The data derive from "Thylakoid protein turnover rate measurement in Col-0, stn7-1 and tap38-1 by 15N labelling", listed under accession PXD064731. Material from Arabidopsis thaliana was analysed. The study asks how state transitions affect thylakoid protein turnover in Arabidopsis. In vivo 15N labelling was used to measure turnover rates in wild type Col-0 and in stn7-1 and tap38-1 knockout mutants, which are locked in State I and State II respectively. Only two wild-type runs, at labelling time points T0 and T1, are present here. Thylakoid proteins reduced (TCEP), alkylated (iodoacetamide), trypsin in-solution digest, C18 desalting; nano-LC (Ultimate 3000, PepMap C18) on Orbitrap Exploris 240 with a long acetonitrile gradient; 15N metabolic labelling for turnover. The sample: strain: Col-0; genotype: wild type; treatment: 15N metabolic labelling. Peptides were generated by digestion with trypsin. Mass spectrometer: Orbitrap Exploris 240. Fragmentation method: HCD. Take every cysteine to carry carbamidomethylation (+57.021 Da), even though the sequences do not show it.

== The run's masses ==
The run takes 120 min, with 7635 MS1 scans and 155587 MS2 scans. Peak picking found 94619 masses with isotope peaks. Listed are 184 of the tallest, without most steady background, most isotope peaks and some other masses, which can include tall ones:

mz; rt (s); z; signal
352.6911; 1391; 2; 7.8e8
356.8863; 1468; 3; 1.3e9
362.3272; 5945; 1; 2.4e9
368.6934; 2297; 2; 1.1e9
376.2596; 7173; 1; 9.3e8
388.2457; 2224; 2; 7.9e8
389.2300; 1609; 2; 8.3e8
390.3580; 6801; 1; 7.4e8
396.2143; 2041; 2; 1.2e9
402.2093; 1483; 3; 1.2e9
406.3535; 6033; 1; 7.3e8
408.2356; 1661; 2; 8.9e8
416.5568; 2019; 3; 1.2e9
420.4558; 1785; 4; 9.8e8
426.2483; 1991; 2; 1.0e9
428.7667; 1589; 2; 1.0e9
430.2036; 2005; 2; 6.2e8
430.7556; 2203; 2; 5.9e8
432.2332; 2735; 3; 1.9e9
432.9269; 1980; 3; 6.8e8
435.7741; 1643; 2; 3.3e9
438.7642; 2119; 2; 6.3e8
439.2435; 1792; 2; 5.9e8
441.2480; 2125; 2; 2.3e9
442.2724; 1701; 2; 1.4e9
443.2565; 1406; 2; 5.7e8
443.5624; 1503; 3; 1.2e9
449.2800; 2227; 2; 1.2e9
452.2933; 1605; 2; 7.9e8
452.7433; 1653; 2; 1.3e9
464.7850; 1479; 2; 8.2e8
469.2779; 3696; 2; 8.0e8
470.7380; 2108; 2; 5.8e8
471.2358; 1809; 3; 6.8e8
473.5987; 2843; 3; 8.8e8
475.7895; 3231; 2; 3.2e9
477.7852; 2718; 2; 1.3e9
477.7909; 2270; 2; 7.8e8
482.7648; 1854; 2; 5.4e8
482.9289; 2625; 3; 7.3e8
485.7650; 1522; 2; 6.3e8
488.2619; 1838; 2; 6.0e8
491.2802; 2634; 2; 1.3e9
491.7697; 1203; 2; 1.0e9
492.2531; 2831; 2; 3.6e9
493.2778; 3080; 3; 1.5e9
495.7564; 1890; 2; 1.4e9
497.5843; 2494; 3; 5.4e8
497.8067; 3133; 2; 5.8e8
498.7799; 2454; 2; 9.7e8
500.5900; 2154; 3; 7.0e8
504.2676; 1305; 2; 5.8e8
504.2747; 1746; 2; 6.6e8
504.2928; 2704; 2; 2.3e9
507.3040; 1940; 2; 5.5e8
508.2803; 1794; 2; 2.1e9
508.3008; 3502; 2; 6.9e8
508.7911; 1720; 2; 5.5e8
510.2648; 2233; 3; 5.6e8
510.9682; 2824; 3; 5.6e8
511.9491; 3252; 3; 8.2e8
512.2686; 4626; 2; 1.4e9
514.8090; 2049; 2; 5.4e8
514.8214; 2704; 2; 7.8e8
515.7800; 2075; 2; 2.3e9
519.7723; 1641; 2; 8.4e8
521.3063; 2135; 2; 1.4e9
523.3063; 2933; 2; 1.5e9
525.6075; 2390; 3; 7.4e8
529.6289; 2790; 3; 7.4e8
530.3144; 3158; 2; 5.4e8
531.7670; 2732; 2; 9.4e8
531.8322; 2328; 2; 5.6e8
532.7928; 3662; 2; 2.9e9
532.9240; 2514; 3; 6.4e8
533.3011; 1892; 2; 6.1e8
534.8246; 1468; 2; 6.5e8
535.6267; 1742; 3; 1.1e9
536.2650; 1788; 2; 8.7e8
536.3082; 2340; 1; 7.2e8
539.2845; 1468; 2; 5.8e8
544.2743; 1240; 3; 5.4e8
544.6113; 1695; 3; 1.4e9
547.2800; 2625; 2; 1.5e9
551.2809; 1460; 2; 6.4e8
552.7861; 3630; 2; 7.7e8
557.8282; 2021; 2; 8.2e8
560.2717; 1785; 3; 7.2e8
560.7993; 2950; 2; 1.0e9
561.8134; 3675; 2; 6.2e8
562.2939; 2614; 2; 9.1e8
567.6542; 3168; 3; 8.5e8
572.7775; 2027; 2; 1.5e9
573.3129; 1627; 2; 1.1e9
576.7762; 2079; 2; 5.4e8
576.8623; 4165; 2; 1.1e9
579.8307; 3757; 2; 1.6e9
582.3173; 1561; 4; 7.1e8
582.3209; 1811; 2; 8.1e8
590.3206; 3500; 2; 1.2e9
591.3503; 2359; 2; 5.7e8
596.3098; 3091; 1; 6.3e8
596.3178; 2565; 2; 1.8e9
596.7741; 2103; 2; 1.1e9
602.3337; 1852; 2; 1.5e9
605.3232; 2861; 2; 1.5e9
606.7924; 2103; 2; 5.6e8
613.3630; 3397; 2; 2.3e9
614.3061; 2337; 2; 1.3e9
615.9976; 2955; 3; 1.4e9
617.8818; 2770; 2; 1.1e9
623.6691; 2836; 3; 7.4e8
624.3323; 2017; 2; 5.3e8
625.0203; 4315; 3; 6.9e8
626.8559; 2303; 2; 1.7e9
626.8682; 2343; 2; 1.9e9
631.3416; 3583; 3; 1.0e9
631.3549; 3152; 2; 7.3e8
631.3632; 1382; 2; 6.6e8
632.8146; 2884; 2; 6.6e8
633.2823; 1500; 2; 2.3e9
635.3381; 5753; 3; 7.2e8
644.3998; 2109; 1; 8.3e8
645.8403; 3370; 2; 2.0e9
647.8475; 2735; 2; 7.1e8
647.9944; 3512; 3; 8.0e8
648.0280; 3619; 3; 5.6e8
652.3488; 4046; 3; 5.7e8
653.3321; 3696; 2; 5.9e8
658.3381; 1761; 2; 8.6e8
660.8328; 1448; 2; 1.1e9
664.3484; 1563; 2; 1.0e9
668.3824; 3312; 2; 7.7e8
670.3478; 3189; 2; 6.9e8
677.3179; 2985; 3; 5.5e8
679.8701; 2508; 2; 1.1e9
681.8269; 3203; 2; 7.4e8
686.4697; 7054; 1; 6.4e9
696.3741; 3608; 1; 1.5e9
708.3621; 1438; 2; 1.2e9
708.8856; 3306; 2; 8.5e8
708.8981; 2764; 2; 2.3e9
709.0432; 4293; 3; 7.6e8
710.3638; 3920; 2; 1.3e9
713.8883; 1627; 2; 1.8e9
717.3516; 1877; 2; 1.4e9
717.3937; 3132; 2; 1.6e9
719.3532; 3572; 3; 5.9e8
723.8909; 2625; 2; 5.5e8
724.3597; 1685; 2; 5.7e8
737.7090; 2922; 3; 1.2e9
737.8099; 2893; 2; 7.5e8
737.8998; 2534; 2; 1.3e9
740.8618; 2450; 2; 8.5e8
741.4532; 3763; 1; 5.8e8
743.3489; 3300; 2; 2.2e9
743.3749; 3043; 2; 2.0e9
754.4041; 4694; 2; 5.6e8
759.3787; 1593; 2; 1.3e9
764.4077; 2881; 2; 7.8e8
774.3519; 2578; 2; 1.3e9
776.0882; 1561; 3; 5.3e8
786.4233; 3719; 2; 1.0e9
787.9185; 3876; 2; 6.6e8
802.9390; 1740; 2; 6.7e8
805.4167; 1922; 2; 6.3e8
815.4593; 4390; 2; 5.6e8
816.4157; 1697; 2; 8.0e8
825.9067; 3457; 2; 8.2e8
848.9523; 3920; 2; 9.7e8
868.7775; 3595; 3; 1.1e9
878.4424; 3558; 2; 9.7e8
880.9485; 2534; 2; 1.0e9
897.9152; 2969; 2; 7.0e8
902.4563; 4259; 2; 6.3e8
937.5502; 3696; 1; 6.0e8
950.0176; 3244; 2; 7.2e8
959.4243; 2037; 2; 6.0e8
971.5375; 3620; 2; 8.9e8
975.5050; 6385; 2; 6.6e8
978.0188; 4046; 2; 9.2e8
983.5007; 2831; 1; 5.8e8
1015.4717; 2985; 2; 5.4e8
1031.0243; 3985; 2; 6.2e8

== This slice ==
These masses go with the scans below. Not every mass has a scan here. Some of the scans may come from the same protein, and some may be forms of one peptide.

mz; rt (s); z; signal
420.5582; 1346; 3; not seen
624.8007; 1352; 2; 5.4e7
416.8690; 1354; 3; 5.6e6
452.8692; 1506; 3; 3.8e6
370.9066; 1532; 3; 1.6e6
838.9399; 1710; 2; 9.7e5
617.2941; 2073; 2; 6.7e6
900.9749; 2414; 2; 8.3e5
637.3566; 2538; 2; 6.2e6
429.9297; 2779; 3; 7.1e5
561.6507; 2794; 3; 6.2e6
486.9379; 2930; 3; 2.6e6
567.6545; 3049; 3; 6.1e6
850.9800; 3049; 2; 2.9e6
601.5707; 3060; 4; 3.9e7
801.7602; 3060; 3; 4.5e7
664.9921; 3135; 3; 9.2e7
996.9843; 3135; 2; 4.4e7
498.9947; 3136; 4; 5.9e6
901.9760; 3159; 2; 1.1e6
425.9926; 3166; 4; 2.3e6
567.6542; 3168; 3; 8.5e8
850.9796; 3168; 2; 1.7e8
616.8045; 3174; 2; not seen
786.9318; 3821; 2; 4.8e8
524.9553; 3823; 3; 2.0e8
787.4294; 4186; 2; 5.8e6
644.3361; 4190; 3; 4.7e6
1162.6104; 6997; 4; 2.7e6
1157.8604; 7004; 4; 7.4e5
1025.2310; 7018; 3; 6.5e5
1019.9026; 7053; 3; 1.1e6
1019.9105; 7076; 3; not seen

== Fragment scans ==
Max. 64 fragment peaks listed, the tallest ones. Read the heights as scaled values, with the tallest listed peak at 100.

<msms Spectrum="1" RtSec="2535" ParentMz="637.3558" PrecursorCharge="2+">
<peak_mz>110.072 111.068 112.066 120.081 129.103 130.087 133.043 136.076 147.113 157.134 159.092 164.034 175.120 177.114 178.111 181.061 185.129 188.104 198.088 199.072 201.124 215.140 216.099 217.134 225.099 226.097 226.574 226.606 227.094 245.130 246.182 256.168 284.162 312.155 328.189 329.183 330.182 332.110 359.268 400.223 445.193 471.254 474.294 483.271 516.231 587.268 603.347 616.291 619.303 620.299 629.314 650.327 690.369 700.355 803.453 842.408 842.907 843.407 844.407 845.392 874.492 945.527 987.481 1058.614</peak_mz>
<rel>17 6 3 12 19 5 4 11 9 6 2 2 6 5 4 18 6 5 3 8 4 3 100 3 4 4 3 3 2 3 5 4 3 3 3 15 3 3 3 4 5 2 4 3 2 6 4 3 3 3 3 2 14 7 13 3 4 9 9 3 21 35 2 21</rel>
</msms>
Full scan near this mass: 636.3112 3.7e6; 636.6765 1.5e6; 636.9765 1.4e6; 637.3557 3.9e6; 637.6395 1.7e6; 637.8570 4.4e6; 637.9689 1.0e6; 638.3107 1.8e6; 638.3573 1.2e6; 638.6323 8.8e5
Top hit: SQIAALSEDIVK 99%
Annotation: {"129.103": "y1-H2O", "130.087": "y1-NH3", "147.113": "y1", "157.134": "int IA-CO", "185.129": "int IA", "188.104": "a2", "198.088": "b2-H2O", "199.072": "b2-NH3", "201.124": "int LS", "216.099": "b2", "246.182": "y2", "256.168": "int IAA", "312.155": "b3-NH3", "328.189": "int DIV", "329.183": "b3", "332.110": "int SED", "359.268": "y3", "400.223": "b4", "445.193": "int LSED", "471.254": "b5", "474.294": "y4", "690.369": "y6", "803.453": "y7", "874.492": "y8", "945.527": "y9", "1058.614": "y10"}

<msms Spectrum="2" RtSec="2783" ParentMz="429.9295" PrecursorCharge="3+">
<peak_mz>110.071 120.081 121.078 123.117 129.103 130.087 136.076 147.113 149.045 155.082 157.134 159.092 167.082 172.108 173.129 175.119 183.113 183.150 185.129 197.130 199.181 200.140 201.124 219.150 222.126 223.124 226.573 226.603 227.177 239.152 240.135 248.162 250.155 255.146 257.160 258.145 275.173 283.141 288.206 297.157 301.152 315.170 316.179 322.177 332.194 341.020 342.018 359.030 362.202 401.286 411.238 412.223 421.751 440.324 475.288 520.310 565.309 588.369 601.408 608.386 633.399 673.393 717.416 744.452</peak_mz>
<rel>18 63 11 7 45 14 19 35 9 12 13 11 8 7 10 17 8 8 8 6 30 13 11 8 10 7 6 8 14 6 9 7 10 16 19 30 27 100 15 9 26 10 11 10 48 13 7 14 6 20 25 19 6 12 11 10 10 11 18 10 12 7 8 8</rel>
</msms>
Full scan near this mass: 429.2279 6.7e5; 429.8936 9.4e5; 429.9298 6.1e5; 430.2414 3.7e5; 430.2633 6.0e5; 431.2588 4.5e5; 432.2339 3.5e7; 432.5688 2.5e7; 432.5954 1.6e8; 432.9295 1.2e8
Top hit: KLVVMELLNTK 90%
Annotation: {"129.103": "y1-H2O", "130.087": "y1-NH3", "147.113": "y1", "248.162": "y2", "362.202": "y3", "440.324": "b4", "475.288": "y4", "588.369": "y5", "717.416": "y6"}

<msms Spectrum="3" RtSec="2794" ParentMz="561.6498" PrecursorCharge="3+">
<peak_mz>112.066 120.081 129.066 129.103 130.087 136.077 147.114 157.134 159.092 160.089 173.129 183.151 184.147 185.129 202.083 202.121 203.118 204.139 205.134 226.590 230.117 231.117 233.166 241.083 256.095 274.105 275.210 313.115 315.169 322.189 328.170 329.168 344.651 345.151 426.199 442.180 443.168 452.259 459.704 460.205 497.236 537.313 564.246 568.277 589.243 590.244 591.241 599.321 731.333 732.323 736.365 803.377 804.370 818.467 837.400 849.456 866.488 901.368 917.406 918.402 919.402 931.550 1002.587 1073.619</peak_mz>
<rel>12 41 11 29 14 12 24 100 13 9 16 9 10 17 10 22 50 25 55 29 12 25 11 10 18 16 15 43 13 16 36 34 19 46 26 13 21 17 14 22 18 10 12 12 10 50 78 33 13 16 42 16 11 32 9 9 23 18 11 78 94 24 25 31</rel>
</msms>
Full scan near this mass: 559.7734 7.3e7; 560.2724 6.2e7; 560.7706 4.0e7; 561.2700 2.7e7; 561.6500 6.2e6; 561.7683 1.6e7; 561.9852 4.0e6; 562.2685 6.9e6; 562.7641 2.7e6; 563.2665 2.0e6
Top hit: ALD(-18.01)SQIAALSEDIVKK 70% or ALDS(-18.01)QIAALSEDIVKK 15%
Annotation under the best match: {"129.103": "y1-H2O", "130.087": "y1-NH3", "147.114": "y1", "157.134": "a2", "185.129": "b2", "275.210": "y2", "497.236": "b5", "537.313": "y10++", "818.467": "y7", "931.550": "y8", "1002.587": "y9", "1073.619": "y10"}

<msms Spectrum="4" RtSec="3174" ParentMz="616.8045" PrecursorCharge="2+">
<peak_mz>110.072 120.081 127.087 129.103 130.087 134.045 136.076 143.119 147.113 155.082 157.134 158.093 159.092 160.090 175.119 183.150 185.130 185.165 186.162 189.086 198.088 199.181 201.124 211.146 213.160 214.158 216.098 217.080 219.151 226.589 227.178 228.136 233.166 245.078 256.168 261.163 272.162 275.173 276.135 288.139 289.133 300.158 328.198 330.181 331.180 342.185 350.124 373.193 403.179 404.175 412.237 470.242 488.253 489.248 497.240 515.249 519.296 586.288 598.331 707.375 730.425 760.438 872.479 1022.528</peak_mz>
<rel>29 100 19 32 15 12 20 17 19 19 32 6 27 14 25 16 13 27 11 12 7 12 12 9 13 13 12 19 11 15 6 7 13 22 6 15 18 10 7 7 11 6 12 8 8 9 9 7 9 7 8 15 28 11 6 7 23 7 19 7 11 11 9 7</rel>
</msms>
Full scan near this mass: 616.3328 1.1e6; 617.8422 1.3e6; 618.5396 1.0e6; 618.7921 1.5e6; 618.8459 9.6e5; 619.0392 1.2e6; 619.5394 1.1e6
Top hit: ALDSQIAALSED 70%
Annotation: {"134.045": "y1", "157.134": "a2", "185.130": "b2", "245.078": "y2-H2O", "272.162": "a3", "300.158": "b3", "350.124": "y3", "497.240": "b5-H2O", "515.249": "b5"}

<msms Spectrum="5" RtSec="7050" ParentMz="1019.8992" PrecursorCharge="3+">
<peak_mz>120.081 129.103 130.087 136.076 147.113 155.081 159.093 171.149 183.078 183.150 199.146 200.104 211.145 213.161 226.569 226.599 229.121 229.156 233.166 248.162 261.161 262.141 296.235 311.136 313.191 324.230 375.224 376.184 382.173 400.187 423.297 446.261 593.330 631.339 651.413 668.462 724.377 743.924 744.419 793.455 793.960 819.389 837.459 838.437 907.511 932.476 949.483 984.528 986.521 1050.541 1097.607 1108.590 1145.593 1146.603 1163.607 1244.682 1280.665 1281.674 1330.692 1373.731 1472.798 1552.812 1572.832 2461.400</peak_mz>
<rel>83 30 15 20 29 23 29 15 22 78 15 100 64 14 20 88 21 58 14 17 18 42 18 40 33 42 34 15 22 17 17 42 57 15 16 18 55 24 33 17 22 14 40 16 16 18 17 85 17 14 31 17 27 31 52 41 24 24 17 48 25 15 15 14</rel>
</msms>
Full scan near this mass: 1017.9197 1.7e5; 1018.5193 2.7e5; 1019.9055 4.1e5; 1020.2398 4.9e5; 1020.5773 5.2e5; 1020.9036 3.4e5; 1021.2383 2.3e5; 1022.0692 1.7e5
Top hit: AQLFDFNLTLPIIVVEFLFLMFALDK 99%
Annotation: {"120.081": "imm(F)", "129.103": "y1-H2O", "130.087": "y1-NH3", "147.113": "y1", "171.149": "int VV-CO", "183.078": "b2-NH3", "183.150": "int LP-CO", "199.146": "int VV", "200.104": "b2", "211.145": "int LP", "213.161": "int IV", "229.121": "int VE", "233.166": "int LF-CO", "261.161": "int LF", "262.141": "y2", "313.191": "b3", "324.230": "int LPI", "375.224": "y3", "423.297": "int PIIV", "446.261": "y4", "593.330": "y5", "651.413": "int PIIVVE", "724.377": "y6", "837.459": "y7", "949.483": "b8", "984.528": "y8", "1050.541": "b9", "1097.607": "y9", "1145.593": "b10-H2O", "1146.603": "b10-NH3", "1163.607": "b10", "1244.682": "y10", "1373.731": "b12", "1472.798": "y12"}

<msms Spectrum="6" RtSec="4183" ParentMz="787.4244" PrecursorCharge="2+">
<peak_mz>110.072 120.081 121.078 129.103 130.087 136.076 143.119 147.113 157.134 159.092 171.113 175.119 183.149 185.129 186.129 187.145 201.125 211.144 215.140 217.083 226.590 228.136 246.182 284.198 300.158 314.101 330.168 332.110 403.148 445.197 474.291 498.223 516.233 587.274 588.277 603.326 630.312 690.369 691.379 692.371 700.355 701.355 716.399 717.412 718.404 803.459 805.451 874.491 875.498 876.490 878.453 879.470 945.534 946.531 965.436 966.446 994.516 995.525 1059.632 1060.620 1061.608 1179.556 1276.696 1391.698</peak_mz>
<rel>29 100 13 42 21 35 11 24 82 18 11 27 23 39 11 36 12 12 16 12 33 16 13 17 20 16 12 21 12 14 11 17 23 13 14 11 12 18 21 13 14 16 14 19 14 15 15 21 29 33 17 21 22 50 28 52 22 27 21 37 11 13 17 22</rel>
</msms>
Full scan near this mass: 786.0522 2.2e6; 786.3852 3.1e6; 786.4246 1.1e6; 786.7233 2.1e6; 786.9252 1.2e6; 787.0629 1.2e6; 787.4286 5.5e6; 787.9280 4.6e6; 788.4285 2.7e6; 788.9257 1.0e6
Against scan 1, this peptide measures about 300.14 Da heavier. Recurring here: scan 1's y1, y2, y4, y6, y7, y8 and y9. Shifted by that mass: that scan's b2 to 516.233 (b5 here), b4 to 700.355 (b7 here).
Top hit: ALDSQ(+0.98)IAALSEDIVK 98%
Annotation: {"129.103": "y1-H2O", "130.087": "y1-NH3", "147.113": "y1", "157.134": "a2", "185.129": "b2", "246.182": "y2", "300.158": "b3", "314.101": "int DSQ(+0.98)-H2O", "330.168": "int SQ(+0.98)I", "332.110": "int DSQ(+0.98)", "445.197": "int LDSQ(+0.98)", "474.291": "y4", "498.223": "b5-H2O", "516.233": "b5", "690.369": "y6", "700.355": "b7", "803.459": "y7", "874.491": "y8", "945.534": "y9"}

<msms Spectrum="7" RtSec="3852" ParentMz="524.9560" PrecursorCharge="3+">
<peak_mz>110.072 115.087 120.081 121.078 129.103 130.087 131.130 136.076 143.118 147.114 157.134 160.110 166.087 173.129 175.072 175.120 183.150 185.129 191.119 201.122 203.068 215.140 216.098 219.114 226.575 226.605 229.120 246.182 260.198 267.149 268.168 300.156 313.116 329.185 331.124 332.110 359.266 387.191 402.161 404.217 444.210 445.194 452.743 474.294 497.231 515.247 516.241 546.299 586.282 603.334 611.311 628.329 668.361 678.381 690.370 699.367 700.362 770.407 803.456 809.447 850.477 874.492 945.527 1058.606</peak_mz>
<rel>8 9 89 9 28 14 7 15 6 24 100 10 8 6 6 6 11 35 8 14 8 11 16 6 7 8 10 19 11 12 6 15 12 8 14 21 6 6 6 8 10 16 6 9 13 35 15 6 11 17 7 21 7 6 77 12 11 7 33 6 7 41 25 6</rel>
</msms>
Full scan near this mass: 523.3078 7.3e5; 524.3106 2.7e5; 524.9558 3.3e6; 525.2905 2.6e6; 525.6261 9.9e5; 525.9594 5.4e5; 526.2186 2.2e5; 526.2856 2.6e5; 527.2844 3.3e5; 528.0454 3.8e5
Against scan 6, the neutral mass is about 0.99 Da lighter. The peaks in common include scan 6's b3, y1, y2, y4, y6, y7, y8 and y9. Moved by the same mass: that scan's b5 to 515.247, b7 to 699.367.
Top hit: ALDSQIAALSEDIVK 99%
Annotation: {"129.103": "y1-H2O", "130.087": "y1-NH3", "147.114": "y1", "157.134": "a2", "173.129": "int LS-CO", "175.072": "int DS-CO", "185.129": "b2", "201.122": "int LS", "203.068": "int DS", "216.098": "int SQ", "229.120": "int LD", "246.182": "y2", "300.156": "b3", "313.116": "int DSQ-H2O", "329.185": "int SQI", "331.124": "int DSQ", "332.110": "int SED", "359.266": "y3", "387.191": "b4", "444.210": "int LDSQ", "445.194": "int LSED", "474.294": "y4", "497.231": "b5-H2O", "515.247": "b5", "603.334": "y5", "611.311": "b6-NH3", "628.329": "b6", "690.370": "y6", "699.367": "b7", "770.407": "b8", "803.456": "y7", "874.492": "y8", "945.527": "y9", "1058.606": "y10"}

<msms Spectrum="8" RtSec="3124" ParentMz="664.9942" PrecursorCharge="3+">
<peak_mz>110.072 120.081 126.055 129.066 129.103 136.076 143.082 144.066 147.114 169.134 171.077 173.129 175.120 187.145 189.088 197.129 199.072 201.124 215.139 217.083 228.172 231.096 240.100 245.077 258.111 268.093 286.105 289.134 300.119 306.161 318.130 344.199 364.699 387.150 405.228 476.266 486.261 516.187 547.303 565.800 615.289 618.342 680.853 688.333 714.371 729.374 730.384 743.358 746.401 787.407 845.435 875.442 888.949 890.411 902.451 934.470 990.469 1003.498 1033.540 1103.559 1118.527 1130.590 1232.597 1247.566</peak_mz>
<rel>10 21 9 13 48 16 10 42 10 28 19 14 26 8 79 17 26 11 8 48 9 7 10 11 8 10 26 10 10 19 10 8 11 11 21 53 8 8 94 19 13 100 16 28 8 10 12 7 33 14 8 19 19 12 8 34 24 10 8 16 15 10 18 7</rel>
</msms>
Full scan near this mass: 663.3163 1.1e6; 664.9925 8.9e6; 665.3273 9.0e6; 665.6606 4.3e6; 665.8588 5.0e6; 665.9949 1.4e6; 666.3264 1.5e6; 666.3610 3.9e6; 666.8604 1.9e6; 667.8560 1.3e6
Top hit: DTSTEVKELDEQAAAVMR 99%
Annotation: {"143.082": "int AA", "175.120": "y1", "189.088": "a2", "199.072": "b2-H2O", "217.083": "b2", "228.172": "int VK", "231.096": "int TE", "240.100": "int EQ-H2O", "245.077": "int DE", "258.111": "int EQ", "286.105": "b3-H2O", "289.134": "y2-NH3", "300.119": "int STE-H2O", "306.161": "y2", "318.130": "int STE", "387.150": "b4-H2O", "405.228": "y3", "476.266": "y4", "486.261": "int EVKE", "547.303": "y5", "615.289": "b11-H2O++", "618.342": "y6", "680.853": "y12++", "729.374": "y7-NH3", "730.384": "y13++", "743.358": "b7-H2O", "746.401": "y7", "845.435": "y15++", "875.442": "y8", "888.949": "y16++", "890.411": "b8", "990.469": "y9", "1003.498": "b9", "1103.559": "y10", "1118.527": "b10", "1232.597": "y11", "1247.566": "b11"}

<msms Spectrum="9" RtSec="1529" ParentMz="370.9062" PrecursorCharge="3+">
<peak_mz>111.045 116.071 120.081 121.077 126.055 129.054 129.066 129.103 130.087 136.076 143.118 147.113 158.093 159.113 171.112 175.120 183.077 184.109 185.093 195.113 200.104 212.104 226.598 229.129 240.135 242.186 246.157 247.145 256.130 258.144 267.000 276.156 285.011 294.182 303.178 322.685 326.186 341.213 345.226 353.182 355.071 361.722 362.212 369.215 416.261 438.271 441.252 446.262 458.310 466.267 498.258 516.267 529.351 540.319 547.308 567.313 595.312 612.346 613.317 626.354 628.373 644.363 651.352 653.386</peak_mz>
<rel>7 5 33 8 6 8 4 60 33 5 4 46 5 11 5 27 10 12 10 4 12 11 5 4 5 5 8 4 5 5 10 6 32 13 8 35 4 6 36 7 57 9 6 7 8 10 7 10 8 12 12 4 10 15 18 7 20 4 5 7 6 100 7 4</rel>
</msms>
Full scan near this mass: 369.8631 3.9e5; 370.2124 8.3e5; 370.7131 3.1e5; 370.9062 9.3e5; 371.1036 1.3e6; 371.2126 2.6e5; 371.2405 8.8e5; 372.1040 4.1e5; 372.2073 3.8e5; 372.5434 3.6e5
Top hit: IKVPNTIVAR 90%
Annotation: {"158.093": "y1-NH3", "175.120": "y1", "229.129": "y2-NH3", "242.186": "b2", "246.157": "y2", "345.226": "y3", "458.310": "y4"}

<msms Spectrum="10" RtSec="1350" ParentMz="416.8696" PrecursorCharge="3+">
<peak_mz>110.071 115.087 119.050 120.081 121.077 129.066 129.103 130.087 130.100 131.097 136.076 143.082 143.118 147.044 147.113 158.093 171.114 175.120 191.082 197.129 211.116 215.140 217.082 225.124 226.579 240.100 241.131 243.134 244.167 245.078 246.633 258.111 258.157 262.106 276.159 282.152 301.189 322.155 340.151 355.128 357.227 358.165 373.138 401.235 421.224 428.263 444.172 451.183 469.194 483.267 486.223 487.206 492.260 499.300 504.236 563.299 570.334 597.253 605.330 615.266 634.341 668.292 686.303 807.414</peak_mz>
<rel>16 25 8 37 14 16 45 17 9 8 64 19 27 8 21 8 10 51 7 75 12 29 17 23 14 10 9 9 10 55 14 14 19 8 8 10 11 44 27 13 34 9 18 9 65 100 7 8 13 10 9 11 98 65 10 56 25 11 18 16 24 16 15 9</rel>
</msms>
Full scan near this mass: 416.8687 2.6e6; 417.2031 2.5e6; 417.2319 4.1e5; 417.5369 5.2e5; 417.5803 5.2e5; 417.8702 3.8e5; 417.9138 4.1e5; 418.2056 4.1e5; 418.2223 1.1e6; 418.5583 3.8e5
Top hit: ELDEQAAAVM(+15.99)R 99%
Annotation: {"158.093": "y1-NH3", "175.120": "y1", "211.116": "y3++", "215.140": "a2", "225.124": "b2-H2O", "243.134": "b2", "246.633": "y4++", "258.157": "y2-CH4SO", "282.152": "y5++", "322.155": "y2", "340.151": "b3-H2O", "355.128": "int DEQ-H2O", "357.227": "y3-CH4SO", "358.165": "b3", "373.138": "int DEQ", "421.224": "y3", "428.263": "y4-CH4SO", "444.172": "int DEQA", "469.194": "b4-H2O", "486.223": "int LDEQ", "487.206": "b4", "492.260": "y4", "499.300": "y5-CH4SO", "563.299": "y5", "570.334": "y6-CH4SO", "597.253": "b5-H2O", "615.266": "b5", "634.341": "y6", "668.292": "b6-H2O", "686.303": "b6"}

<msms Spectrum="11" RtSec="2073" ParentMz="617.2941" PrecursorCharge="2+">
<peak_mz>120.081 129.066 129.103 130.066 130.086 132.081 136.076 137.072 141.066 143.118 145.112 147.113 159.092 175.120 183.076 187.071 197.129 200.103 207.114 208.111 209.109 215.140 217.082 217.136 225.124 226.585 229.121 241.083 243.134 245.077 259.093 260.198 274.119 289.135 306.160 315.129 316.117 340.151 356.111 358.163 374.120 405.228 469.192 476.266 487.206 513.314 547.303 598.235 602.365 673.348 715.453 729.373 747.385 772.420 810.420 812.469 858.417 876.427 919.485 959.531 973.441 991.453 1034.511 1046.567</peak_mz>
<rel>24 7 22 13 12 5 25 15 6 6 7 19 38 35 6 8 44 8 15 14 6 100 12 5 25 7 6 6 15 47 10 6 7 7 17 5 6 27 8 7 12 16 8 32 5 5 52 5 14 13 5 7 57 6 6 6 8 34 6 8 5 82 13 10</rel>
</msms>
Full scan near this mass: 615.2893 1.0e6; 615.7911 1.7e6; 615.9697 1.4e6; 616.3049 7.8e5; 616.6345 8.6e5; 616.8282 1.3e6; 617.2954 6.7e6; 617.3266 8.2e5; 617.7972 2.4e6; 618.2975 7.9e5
Against scan 10, the neutral mass is about 15.01 Da lighter. Shared peaks include scan 10's b2, b3, b4 and y1.
Top hit: ELDEQ(+0.98)AAAVMR 99%
Annotation: {"175.120": "y1", "215.140": "a2", "217.082": "int DE-CO", "225.124": "b2-H2O", "229.121": "int LD", "241.083": "int EQ(+0.98)-H2O", "243.134": "b2", "245.077": "int DE", "259.093": "int EQ(+0.98)", "289.135": "y2-NH3", "306.160": "y2", "340.151": "b3-H2O", "356.111": "int DEQ(+0.98)-H2O", "358.163": "b3", "374.120": "int DEQ(+0.98)", "405.228": "y3", "469.192": "b4-H2O", "476.266": "y4", "487.206": "b4", "547.303": "y5", "598.235": "b5-H2O", "747.385": "y7", "858.417": "y8-H2O", "876.427": "y8", "973.441": "y9-H2O", "991.453": "y9"}

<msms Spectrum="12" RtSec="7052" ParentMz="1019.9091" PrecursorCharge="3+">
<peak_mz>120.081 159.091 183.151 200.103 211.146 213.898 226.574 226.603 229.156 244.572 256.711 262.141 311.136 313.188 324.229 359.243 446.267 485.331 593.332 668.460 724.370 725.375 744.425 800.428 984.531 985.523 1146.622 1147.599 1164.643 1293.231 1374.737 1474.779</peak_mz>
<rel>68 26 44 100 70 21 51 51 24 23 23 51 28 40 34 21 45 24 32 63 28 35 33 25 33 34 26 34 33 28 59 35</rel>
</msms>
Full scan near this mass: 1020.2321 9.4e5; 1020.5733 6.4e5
Same precursor as scan 5 and at about the same time. Shared peaks include scan 5's b2, b3, y2, y4, y5, y6 and y8.
Top hit: AQLFDFNLTLPIIVVEFLFLMFALDK 90%
Annotation: {"120.081": "imm(F)", "200.103": "b2", "262.141": "y2", "313.188": "b3", "324.229": "int LPI", "446.267": "y4", "593.332": "y5", "724.370": "y6", "984.531": "y8"}

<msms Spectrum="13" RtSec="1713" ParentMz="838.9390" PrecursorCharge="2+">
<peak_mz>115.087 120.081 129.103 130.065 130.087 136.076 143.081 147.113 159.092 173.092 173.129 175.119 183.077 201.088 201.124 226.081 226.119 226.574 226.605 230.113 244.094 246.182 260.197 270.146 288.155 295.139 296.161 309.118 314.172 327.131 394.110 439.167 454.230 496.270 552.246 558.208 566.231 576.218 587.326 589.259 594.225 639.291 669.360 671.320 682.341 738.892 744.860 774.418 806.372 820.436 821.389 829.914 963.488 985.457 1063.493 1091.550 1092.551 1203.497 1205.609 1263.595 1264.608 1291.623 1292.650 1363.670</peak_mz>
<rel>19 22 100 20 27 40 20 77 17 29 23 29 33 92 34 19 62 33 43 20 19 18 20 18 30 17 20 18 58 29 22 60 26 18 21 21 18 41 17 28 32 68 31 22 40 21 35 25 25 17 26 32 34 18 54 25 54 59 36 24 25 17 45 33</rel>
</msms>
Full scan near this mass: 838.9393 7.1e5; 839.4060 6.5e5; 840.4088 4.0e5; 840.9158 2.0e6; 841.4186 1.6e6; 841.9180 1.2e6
Top hit: EALASLESQ(+0.98)KEETIK 90%
Annotation: {"129.103": "y1-H2O", "130.087": "y1-NH3", "147.113": "y1", "173.092": "a2", "183.077": "b2-H2O", "201.088": "b2", "260.197": "y2", "296.161": "b3-H2O", "314.172": "b3", "454.230": "b5-H2O", "682.341": "y12++", "738.892": "y13++", "774.418": "y14++", "829.914": "p-H2O++", "963.488": "y8", "1092.551": "y9", "1205.609": "y10", "1292.650": "y11", "1363.670": "y12"}

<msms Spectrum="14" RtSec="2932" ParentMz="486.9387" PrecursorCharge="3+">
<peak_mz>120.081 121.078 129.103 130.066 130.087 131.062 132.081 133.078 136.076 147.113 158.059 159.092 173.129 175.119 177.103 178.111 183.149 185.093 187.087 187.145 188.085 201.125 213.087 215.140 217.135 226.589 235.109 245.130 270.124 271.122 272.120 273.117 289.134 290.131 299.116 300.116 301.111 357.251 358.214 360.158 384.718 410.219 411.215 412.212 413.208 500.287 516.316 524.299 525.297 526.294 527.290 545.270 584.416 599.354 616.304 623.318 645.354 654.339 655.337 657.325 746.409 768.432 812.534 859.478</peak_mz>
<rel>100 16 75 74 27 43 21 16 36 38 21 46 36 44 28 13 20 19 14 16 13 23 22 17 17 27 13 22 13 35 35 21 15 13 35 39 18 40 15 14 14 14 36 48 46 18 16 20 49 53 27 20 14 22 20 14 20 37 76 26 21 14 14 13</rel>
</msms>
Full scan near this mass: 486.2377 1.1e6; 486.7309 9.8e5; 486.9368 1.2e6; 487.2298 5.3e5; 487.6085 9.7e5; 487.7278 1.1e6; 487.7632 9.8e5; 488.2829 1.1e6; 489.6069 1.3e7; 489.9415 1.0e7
Top hit: PDFTWEVVKPLK 80%
Annotation: {"120.081": "imm(F)", "129.103": "y1-H2O", "130.087": "y1-NH3", "147.113": "y1", "159.092": "imm(W)", "185.093": "a2", "213.087": "b2", "357.251": "y3", "360.158": "b3", "584.416": "y5", "812.534": "y7"}

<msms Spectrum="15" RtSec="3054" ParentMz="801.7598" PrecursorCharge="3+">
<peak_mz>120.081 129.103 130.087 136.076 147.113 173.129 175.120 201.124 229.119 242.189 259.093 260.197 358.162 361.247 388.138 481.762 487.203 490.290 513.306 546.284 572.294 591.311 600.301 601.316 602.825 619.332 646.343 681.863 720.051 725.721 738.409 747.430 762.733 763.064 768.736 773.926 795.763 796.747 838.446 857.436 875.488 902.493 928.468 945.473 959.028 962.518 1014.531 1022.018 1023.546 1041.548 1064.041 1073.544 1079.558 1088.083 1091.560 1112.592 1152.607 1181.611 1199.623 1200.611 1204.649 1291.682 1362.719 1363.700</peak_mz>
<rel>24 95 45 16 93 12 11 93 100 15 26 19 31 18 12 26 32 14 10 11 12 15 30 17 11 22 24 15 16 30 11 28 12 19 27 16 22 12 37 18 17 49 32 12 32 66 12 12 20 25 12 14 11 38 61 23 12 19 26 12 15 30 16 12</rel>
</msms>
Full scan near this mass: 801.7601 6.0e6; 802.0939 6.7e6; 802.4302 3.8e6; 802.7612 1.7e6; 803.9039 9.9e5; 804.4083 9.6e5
Top hit: VEEELKEALASLESQKEETIK 99%
Annotation: {"129.103": "y1-H2O", "130.087": "y1-NH3", "147.113": "y1", "201.124": "a2", "229.119": "b2", "242.189": "y2-H2O", "259.093": "int EE", "260.197": "y2", "358.162": "b3", "361.247": "y3", "388.138": "int EEE", "481.762": "y8++", "487.203": "b4", "490.290": "y4", "546.284": "y9++", "591.311": "b11-H2O++", "601.316": "y5-H2O", "602.825": "y10++", "619.332": "y5", "646.343": "y11++", "681.863": "y12++", "725.721": "y19+++", "738.409": "y13++", "747.430": "y6", "768.736": "y20+++", "773.926": "y14++", "795.763": "p-H2O+++", "838.446": "y15++", "857.436": "b7", "875.488": "y7", "902.493": "y16++", "928.468": "b8", "959.028": "y17++", "962.518": "y8", "1022.018": "b18++", "1023.546": "y18++", "1041.548": "b9", "1064.041": "b19-NH3++", "1073.544": "y9-H2O", "1079.558": "y19-NH3++", "1088.083": "y19++", "1091.560": "y9", "1112.592": "b10", "1152.607": "y20++", "1181.611": "b11-H2O", "1199.623": "b11", "1204.649": "y10", "1291.682": "y11", "1362.719": "y12"}

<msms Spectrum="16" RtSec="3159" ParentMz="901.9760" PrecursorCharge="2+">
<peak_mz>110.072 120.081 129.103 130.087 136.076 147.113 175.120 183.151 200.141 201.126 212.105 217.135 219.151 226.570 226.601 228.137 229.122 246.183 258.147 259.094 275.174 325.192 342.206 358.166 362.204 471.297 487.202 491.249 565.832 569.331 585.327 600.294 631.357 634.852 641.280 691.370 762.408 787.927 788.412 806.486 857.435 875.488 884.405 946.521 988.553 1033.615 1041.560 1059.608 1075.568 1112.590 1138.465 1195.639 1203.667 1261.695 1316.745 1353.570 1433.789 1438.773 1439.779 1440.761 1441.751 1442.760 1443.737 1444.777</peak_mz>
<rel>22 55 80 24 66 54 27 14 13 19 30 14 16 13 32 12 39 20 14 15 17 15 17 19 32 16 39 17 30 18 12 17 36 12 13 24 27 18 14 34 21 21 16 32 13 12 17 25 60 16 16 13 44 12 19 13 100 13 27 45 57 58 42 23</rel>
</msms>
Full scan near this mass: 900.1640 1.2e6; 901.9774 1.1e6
Against scan 15, the neutral mass is about 600.32 Da lighter. Recurring here: that scan's b2, b3, b4, b7, b9, b10 and y1. Moved by the same mass: scan 15's y7 to 275.174 (y2 here), y8 to 362.204 (y3 here), y9 to 491.249 (y4 here), y11 to 691.370 (y6 here), y12 to 762.408 (y7 here).
Top hit: VEEELKEALASLESQK 99%
Annotation: {"129.103": "y1-H2O", "130.087": "y1-NH3", "147.113": "y1", "201.126": "a2", "229.122": "b2", "258.147": "y2-NH3", "275.174": "y2", "358.166": "b3", "362.204": "y3", "487.202": "b4", "491.249": "y4", "600.294": "b5", "691.370": "y6", "762.408": "y7", "787.927": "y14++", "857.435": "b7", "875.488": "y8", "946.521": "y9", "1041.560": "b9", "1075.568": "y10", "1112.590": "b10", "1203.667": "y11", "1316.745": "y12", "1441.751": "b13", "1442.760": "b13 isotope"}

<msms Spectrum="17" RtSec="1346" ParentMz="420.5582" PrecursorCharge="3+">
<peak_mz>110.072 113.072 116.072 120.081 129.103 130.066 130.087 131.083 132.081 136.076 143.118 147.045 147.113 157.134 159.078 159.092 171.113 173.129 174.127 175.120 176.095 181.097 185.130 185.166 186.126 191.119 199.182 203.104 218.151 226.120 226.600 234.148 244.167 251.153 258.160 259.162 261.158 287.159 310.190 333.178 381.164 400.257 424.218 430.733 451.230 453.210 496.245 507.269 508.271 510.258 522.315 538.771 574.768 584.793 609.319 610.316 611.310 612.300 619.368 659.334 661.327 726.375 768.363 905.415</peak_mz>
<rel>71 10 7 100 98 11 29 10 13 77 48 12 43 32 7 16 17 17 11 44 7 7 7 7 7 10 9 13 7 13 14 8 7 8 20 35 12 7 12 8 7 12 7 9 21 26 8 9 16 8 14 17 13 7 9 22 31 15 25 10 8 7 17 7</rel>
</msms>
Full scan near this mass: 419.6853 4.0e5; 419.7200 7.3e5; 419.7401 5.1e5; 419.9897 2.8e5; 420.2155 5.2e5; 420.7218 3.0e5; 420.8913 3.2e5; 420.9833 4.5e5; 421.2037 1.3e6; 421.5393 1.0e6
Top hit: LIHQM(+15.99)AVFER 85%
Annotation: {"110.072": "imm(H)", "120.081": "imm(F)", "175.120": "y1", "199.182": "a2", "226.120": "y3++", "451.230": "y3", "768.363": "y6"}

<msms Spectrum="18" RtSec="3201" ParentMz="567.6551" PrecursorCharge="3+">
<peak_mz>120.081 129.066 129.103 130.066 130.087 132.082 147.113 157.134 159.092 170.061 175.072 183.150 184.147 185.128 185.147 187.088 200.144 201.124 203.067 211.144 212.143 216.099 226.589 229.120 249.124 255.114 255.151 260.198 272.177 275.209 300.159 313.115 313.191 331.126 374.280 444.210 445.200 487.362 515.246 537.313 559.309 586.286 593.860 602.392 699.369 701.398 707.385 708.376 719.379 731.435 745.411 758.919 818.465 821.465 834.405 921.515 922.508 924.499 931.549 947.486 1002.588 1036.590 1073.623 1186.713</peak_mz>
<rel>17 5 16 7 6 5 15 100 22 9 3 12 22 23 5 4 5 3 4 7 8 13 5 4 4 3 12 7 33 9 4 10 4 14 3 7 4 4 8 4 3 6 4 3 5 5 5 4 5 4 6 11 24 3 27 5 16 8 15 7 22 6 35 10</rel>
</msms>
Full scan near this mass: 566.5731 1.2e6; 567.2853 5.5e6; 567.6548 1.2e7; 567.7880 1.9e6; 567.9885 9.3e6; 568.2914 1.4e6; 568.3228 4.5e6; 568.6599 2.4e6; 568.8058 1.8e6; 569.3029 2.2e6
Compared with scan 7, the neutral mass is about 128.10 Da heavier. Shared peaks include scan 7's b2, b3, b5, b7 and y1. Shifted by that mass: that scan's y2 to 374.280 (y3 here), y3 to 487.362 (y4 here), y4 to 602.392 (y5 here), y5 to 731.435 (y6 here), y6 to 818.465 (y7 here).
Top hit: ALDSQIAALSEDIVKK 99%
Annotation: {"129.103": "y1-H2O", "130.087": "y1-NH3", "147.113": "y1", "157.134": "a2", "175.072": "int DS-CO", "185.128": "b2", "201.124": "int LS", "203.067": "int DS", "216.099": "int SQ", "229.120": "int LD", "275.209": "y2", "300.159": "b3", "313.115": "int DSQ-H2O", "313.191": "int QIA", "331.126": "int DSQ", "374.280": "y3", "444.210": "int LDSQ", "487.362": "y4", "515.246": "b5", "537.313": "y10++", "593.860": "y11++", "602.392": "y5", "699.369": "b7", "701.398": "y13++", "731.435": "y6", "758.919": "y14++", "818.465": "y7", "931.549": "y8", "1002.588": "y9", "1073.623": "y10", "1186.713": "y11"}

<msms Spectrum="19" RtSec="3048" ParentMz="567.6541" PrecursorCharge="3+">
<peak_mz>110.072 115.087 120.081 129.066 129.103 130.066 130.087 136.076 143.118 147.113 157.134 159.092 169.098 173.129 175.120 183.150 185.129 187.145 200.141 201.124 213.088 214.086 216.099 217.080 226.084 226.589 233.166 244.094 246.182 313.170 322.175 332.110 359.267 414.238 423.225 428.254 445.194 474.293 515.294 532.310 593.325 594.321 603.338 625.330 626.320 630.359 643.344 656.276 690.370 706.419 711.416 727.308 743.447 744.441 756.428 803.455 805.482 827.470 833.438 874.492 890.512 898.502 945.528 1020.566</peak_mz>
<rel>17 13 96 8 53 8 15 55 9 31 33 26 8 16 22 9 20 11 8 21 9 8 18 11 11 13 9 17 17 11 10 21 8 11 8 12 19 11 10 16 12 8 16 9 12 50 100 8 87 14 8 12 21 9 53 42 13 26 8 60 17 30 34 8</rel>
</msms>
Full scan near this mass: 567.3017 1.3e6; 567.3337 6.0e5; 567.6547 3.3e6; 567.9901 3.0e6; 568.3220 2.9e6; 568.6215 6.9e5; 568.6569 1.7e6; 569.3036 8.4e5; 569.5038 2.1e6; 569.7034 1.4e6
Compared with scan 7, the neutral mass is about 128.09 Da heavier. Recurring here: scan 7's y2, y3, y4, y5, y6, y7, y8 and y9. Moved by the same mass: that scan's b3 to 428.254 (b4 here), b5 to 643.344 (b6 here), b6 to 756.428 (b7 here), b7 to 827.470 (b8 here), b8 to 898.502 (b9 here).
Top hit: KALDSQIAALSEDIVK 99%
Annotation: {"129.103": "y1-H2O", "130.087": "y1-NH3", "147.113": "y1", "157.134": "int AL-CO", "173.129": "int LS-CO", "185.129": "int AL", "200.141": "b2", "201.124": "int LS", "216.099": "int SQ", "246.182": "y2", "313.170": "b6-H2O++", "322.175": "b6++", "332.110": "int SED", "359.267": "y3", "414.238": "b8++", "428.254": "b4", "445.194": "int LSED", "474.293": "y4", "603.338": "y5", "625.330": "b6-H2O", "626.320": "b6-NH3", "643.344": "b6", "690.370": "y6", "756.428": "b7", "803.455": "y7", "827.470": "b8", "874.492": "y8", "898.502": "b9", "945.528": "y9"}

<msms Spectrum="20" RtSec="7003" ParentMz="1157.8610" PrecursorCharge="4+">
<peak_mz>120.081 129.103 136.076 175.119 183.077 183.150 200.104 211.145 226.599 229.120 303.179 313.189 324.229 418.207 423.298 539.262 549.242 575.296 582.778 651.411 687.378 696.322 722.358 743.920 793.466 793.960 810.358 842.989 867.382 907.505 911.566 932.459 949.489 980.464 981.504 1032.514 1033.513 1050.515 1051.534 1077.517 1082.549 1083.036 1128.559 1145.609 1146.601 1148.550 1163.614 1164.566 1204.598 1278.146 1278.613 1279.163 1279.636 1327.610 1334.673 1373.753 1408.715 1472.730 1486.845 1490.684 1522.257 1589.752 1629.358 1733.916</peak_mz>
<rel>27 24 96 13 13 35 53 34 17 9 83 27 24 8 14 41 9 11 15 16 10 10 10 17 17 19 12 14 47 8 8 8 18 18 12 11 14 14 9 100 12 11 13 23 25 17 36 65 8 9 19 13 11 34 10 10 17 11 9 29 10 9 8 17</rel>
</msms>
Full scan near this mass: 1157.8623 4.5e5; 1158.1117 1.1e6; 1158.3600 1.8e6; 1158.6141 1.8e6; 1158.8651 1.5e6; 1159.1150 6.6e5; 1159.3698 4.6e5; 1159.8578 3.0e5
Against scan 5, this peptide measures about 1570.74 Da heavier. Shared peaks include that scan's b2, b3, b8, b10 and b12.
Top hit: AQLFDFNLTLPIIVVEFLFLMFALDKVYYSPLGNFMDQR 99%
Annotation: {"120.081": "imm(F)", "136.076": "imm(Y)", "175.119": "y1", "183.077": "b2-NH3", "183.150": "int LP-CO", "200.104": "b2", "211.145": "int LP", "229.120": "int VE", "303.179": "y2", "313.189": "b3", "324.229": "int LPI", "418.207": "y3", "423.298": "int PIIV", "539.262": "y9++", "549.242": "y4", "582.778": "y10++", "651.411": "int PIIVVE", "696.322": "y5", "722.358": "b6", "810.358": "y6", "867.382": "y7", "932.459": "b8-NH3", "949.489": "b8", "980.464": "y8", "1032.514": "b9-H2O", "1033.513": "b9-NH3", "1050.515": "b9", "1077.517": "y9", "1082.549": "y18++", "1145.609": "b10-H2O", "1146.601": "b10-NH3", "1163.614": "b10", "1164.566": "y10", "1204.598": "y20++", "1278.146": "y21++", "1327.610": "y11", "1334.673": "y22++", "1373.753": "b12", "1472.730": "y24++", "1486.845": "b13", "1490.684": "y12", "1522.257": "y25++", "1589.752": "y13"}

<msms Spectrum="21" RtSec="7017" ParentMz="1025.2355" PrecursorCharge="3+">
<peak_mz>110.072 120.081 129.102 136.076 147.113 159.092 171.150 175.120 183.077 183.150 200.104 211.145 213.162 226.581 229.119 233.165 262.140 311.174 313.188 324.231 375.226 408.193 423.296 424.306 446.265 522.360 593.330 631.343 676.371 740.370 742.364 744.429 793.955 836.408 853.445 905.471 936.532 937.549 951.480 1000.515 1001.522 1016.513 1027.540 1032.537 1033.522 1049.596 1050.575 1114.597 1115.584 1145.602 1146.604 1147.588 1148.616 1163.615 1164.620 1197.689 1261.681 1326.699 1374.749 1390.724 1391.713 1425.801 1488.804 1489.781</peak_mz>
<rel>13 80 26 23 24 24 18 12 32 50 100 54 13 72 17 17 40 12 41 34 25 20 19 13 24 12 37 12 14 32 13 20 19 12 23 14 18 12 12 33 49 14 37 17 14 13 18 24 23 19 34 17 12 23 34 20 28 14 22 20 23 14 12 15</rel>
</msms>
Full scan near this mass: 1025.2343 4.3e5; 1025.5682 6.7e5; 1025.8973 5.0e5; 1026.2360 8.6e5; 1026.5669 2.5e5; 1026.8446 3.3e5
Compared with scan 12, the neutral mass is about 15.98 Da heavier. The peaks in common include scan 12's b2, b3, y2, y4 and y5. Moved by the same mass: that scan's y8 to 1000.515.
Top hit: AQLFDFNLTLPIIVVEFLFLM(+15.99)FALDK 98%
Annotation: {"120.081": "imm(F)", "129.102": "y1-H2O", "147.113": "y1", "183.077": "b2-NH3", "200.104": "b2", "262.140": "y2", "313.188": "b3", "324.231": "int LPI", "375.226": "y3", "423.296": "int PIIV", "446.265": "y4", "593.330": "y5", "676.371": "y6-CH4SO", "740.370": "y6", "836.408": "b7", "853.445": "y7", "1000.515": "y8", "1145.602": "b10-H2O", "1146.604": "b10-NH3", "1163.615": "b10", "1488.804": "y12"}

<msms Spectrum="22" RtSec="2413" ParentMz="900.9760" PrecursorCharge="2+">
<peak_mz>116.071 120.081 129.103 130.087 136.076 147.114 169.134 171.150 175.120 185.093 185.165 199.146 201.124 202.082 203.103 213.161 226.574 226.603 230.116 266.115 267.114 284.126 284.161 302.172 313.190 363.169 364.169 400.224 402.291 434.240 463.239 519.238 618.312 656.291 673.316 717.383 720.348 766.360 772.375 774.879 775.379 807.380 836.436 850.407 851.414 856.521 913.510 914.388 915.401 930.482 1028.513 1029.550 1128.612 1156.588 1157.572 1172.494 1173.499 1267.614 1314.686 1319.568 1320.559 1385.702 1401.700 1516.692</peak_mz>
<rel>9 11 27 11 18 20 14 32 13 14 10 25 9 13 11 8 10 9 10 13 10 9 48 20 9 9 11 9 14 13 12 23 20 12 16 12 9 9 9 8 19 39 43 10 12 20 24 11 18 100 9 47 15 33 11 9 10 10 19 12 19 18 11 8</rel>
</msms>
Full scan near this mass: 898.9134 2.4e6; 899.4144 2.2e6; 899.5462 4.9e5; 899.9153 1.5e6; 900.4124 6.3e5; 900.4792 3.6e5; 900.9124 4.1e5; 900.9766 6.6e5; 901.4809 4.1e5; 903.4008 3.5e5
Top hit: VVNSSGEVVPLDEESIK 99%
Annotation: {"129.103": "y1-H2O", "130.087": "y1-NH3", "147.114": "y1", "171.150": "a2", "199.146": "b2", "313.190": "b3", "400.224": "b4", "656.291": "b7-NH3", "673.316": "b7", "720.348": "y6", "772.375": "b8", "851.414": "y16++", "930.482": "y8", "1029.550": "y9", "1128.612": "y10", "1314.686": "y12", "1401.700": "y13"}

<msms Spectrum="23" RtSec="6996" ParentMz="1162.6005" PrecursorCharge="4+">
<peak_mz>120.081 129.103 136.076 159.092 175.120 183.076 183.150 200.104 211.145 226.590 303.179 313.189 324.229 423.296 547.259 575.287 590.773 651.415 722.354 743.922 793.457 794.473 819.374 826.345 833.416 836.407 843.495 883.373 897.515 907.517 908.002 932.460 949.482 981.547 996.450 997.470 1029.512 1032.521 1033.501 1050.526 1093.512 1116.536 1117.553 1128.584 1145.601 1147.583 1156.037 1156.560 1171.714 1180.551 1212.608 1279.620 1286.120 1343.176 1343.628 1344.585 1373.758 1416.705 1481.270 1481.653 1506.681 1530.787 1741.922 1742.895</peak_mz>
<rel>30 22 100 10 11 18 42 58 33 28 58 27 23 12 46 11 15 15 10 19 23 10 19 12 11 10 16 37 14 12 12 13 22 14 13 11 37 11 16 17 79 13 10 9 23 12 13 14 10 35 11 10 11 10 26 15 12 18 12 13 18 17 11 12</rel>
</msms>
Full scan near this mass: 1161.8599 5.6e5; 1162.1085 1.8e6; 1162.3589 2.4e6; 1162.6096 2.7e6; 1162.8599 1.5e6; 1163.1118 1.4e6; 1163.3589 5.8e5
Top hit: AQLFDFNLTLPIIVVEFLFLMFALDKVYYSPLGNFM(+15.99)DQR selected as M+3 99%
Annotation: {"120.081": "imm(F)", "136.076": "imm(Y)", "175.120": "y1", "183.076": "b2-NH3", "183.150": "int LP-CO", "200.104": "b2", "211.145": "int LP", "303.179": "y2", "313.189": "b3", "324.229": "int LPI", "423.296": "int PIIV", "547.259": "y9++", "575.287": "b5", "590.773": "y10++", "651.415": "int PIIVVE", "722.354": "b6", "819.374": "b7-NH3", "826.345": "y6", "836.407": "b7", "883.373": "y7", "932.460": "b8-NH3", "949.482": "b8", "996.450": "y8", "1029.512": "y9-CH4SO", "1032.521": "b9-H2O", "1033.501": "b9-NH3", "1050.526": "b9", "1093.512": "y9", "1145.601": "b10-H2O", "1156.037": "y19++", "1180.551": "y10", "1212.608": "y20++", "1279.620": "y11-CH4SO", "1286.120": "y21++", "1343.628": "y11", "1373.758": "b12", "1506.681": "y12"}

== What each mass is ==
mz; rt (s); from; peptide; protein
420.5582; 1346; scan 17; LIHQM(+15.99)AVFER; GNAT8 (or a close relative)
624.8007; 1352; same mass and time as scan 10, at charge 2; ELDEQAAAVM(+15.99)R; PDE334
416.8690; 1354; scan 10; ELDEQAAAVM(+15.99)R; PDE334
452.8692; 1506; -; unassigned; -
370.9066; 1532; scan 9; IKVPNTIVAR; DNA-directed RNA polymerase subunit beta (A8MR80)
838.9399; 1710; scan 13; EALASLESQ(+0.98)KEETIK; PDE334
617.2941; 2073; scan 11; ELDEQ(+0.98)AAAVMR; PDE334
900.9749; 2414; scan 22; VVNSSGEVVPLDEESIK; ACA2
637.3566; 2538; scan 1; SQIAALSEDIVK; PDE334
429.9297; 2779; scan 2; KLVVMELLNTK; CYP71B7
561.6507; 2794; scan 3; ALD(-18.01)SQIAALSEDIVKK (site uncertain); PDE334
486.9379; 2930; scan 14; PDFTWEVVKPLK (uncertain); METK3 (or a close relative), if the peptide is right
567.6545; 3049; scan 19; KALDSQIAALSEDIVK; PDE334
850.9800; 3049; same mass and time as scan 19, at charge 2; KALDSQIAALSEDIVK; PDE334
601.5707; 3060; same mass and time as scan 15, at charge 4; VEEELKEALASLESQKEETIK; PDE334
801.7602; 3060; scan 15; VEEELKEALASLESQKEETIK; PDE334
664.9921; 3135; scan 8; DTSTEVKELDEQAAAVMR; PDE334
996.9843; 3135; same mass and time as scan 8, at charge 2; DTSTEVKELDEQAAAVMR; PDE334
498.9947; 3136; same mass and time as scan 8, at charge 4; DTSTEVKELDEQAAAVMR; PDE334
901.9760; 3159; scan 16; VEEELKEALASLESQK; PDE334
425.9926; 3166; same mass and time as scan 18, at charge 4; ALDSQIAALSEDIVKK; PDE334
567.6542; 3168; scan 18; ALDSQIAALSEDIVKK; PDE334
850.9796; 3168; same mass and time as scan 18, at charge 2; ALDSQIAALSEDIVKK; PDE334
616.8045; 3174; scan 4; ALDSQIAALSED (uncertain); PDE334, if the peptide is right
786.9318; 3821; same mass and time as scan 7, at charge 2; ALDSQIAALSEDIVK; PDE334
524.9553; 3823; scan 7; ALDSQIAALSEDIVK; PDE334
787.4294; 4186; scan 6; ALDSQ(+0.98)IAALSEDIVK; PDE334
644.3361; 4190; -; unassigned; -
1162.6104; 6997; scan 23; AQLFDFNLTLPIIVVEFLFLMFALDKVYYSPLGNFM(+15.99)DQR selected as M+3; PDE334
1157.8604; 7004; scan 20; AQLFDFNLTLPIIVVEFLFLMFALDKVYYSPLGNFMDQR; PDE334
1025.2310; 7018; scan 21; AQLFDFNLTLPIIVVEFLFLM(+15.99)FALDK; PDE334
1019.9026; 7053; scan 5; AQLFDFNLTLPIIVVEFLFLMFALDK; PDE334
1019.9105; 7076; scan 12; AQLFDFNLTLPIIVVEFLFLMFALDK; PDE334

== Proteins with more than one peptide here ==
- Scans 1, 3, 5, 6, 7, 8, 10, 11, 12, 13, 15, 16, 18, 19, 20, 21 and 23: 11 peptides of AT4g32260/F10M6_100 (PDE334, Q42139). These scans cover residues 79-117, 130-147 and 179-215 of its 219 residues. Scan 4 may belong here too.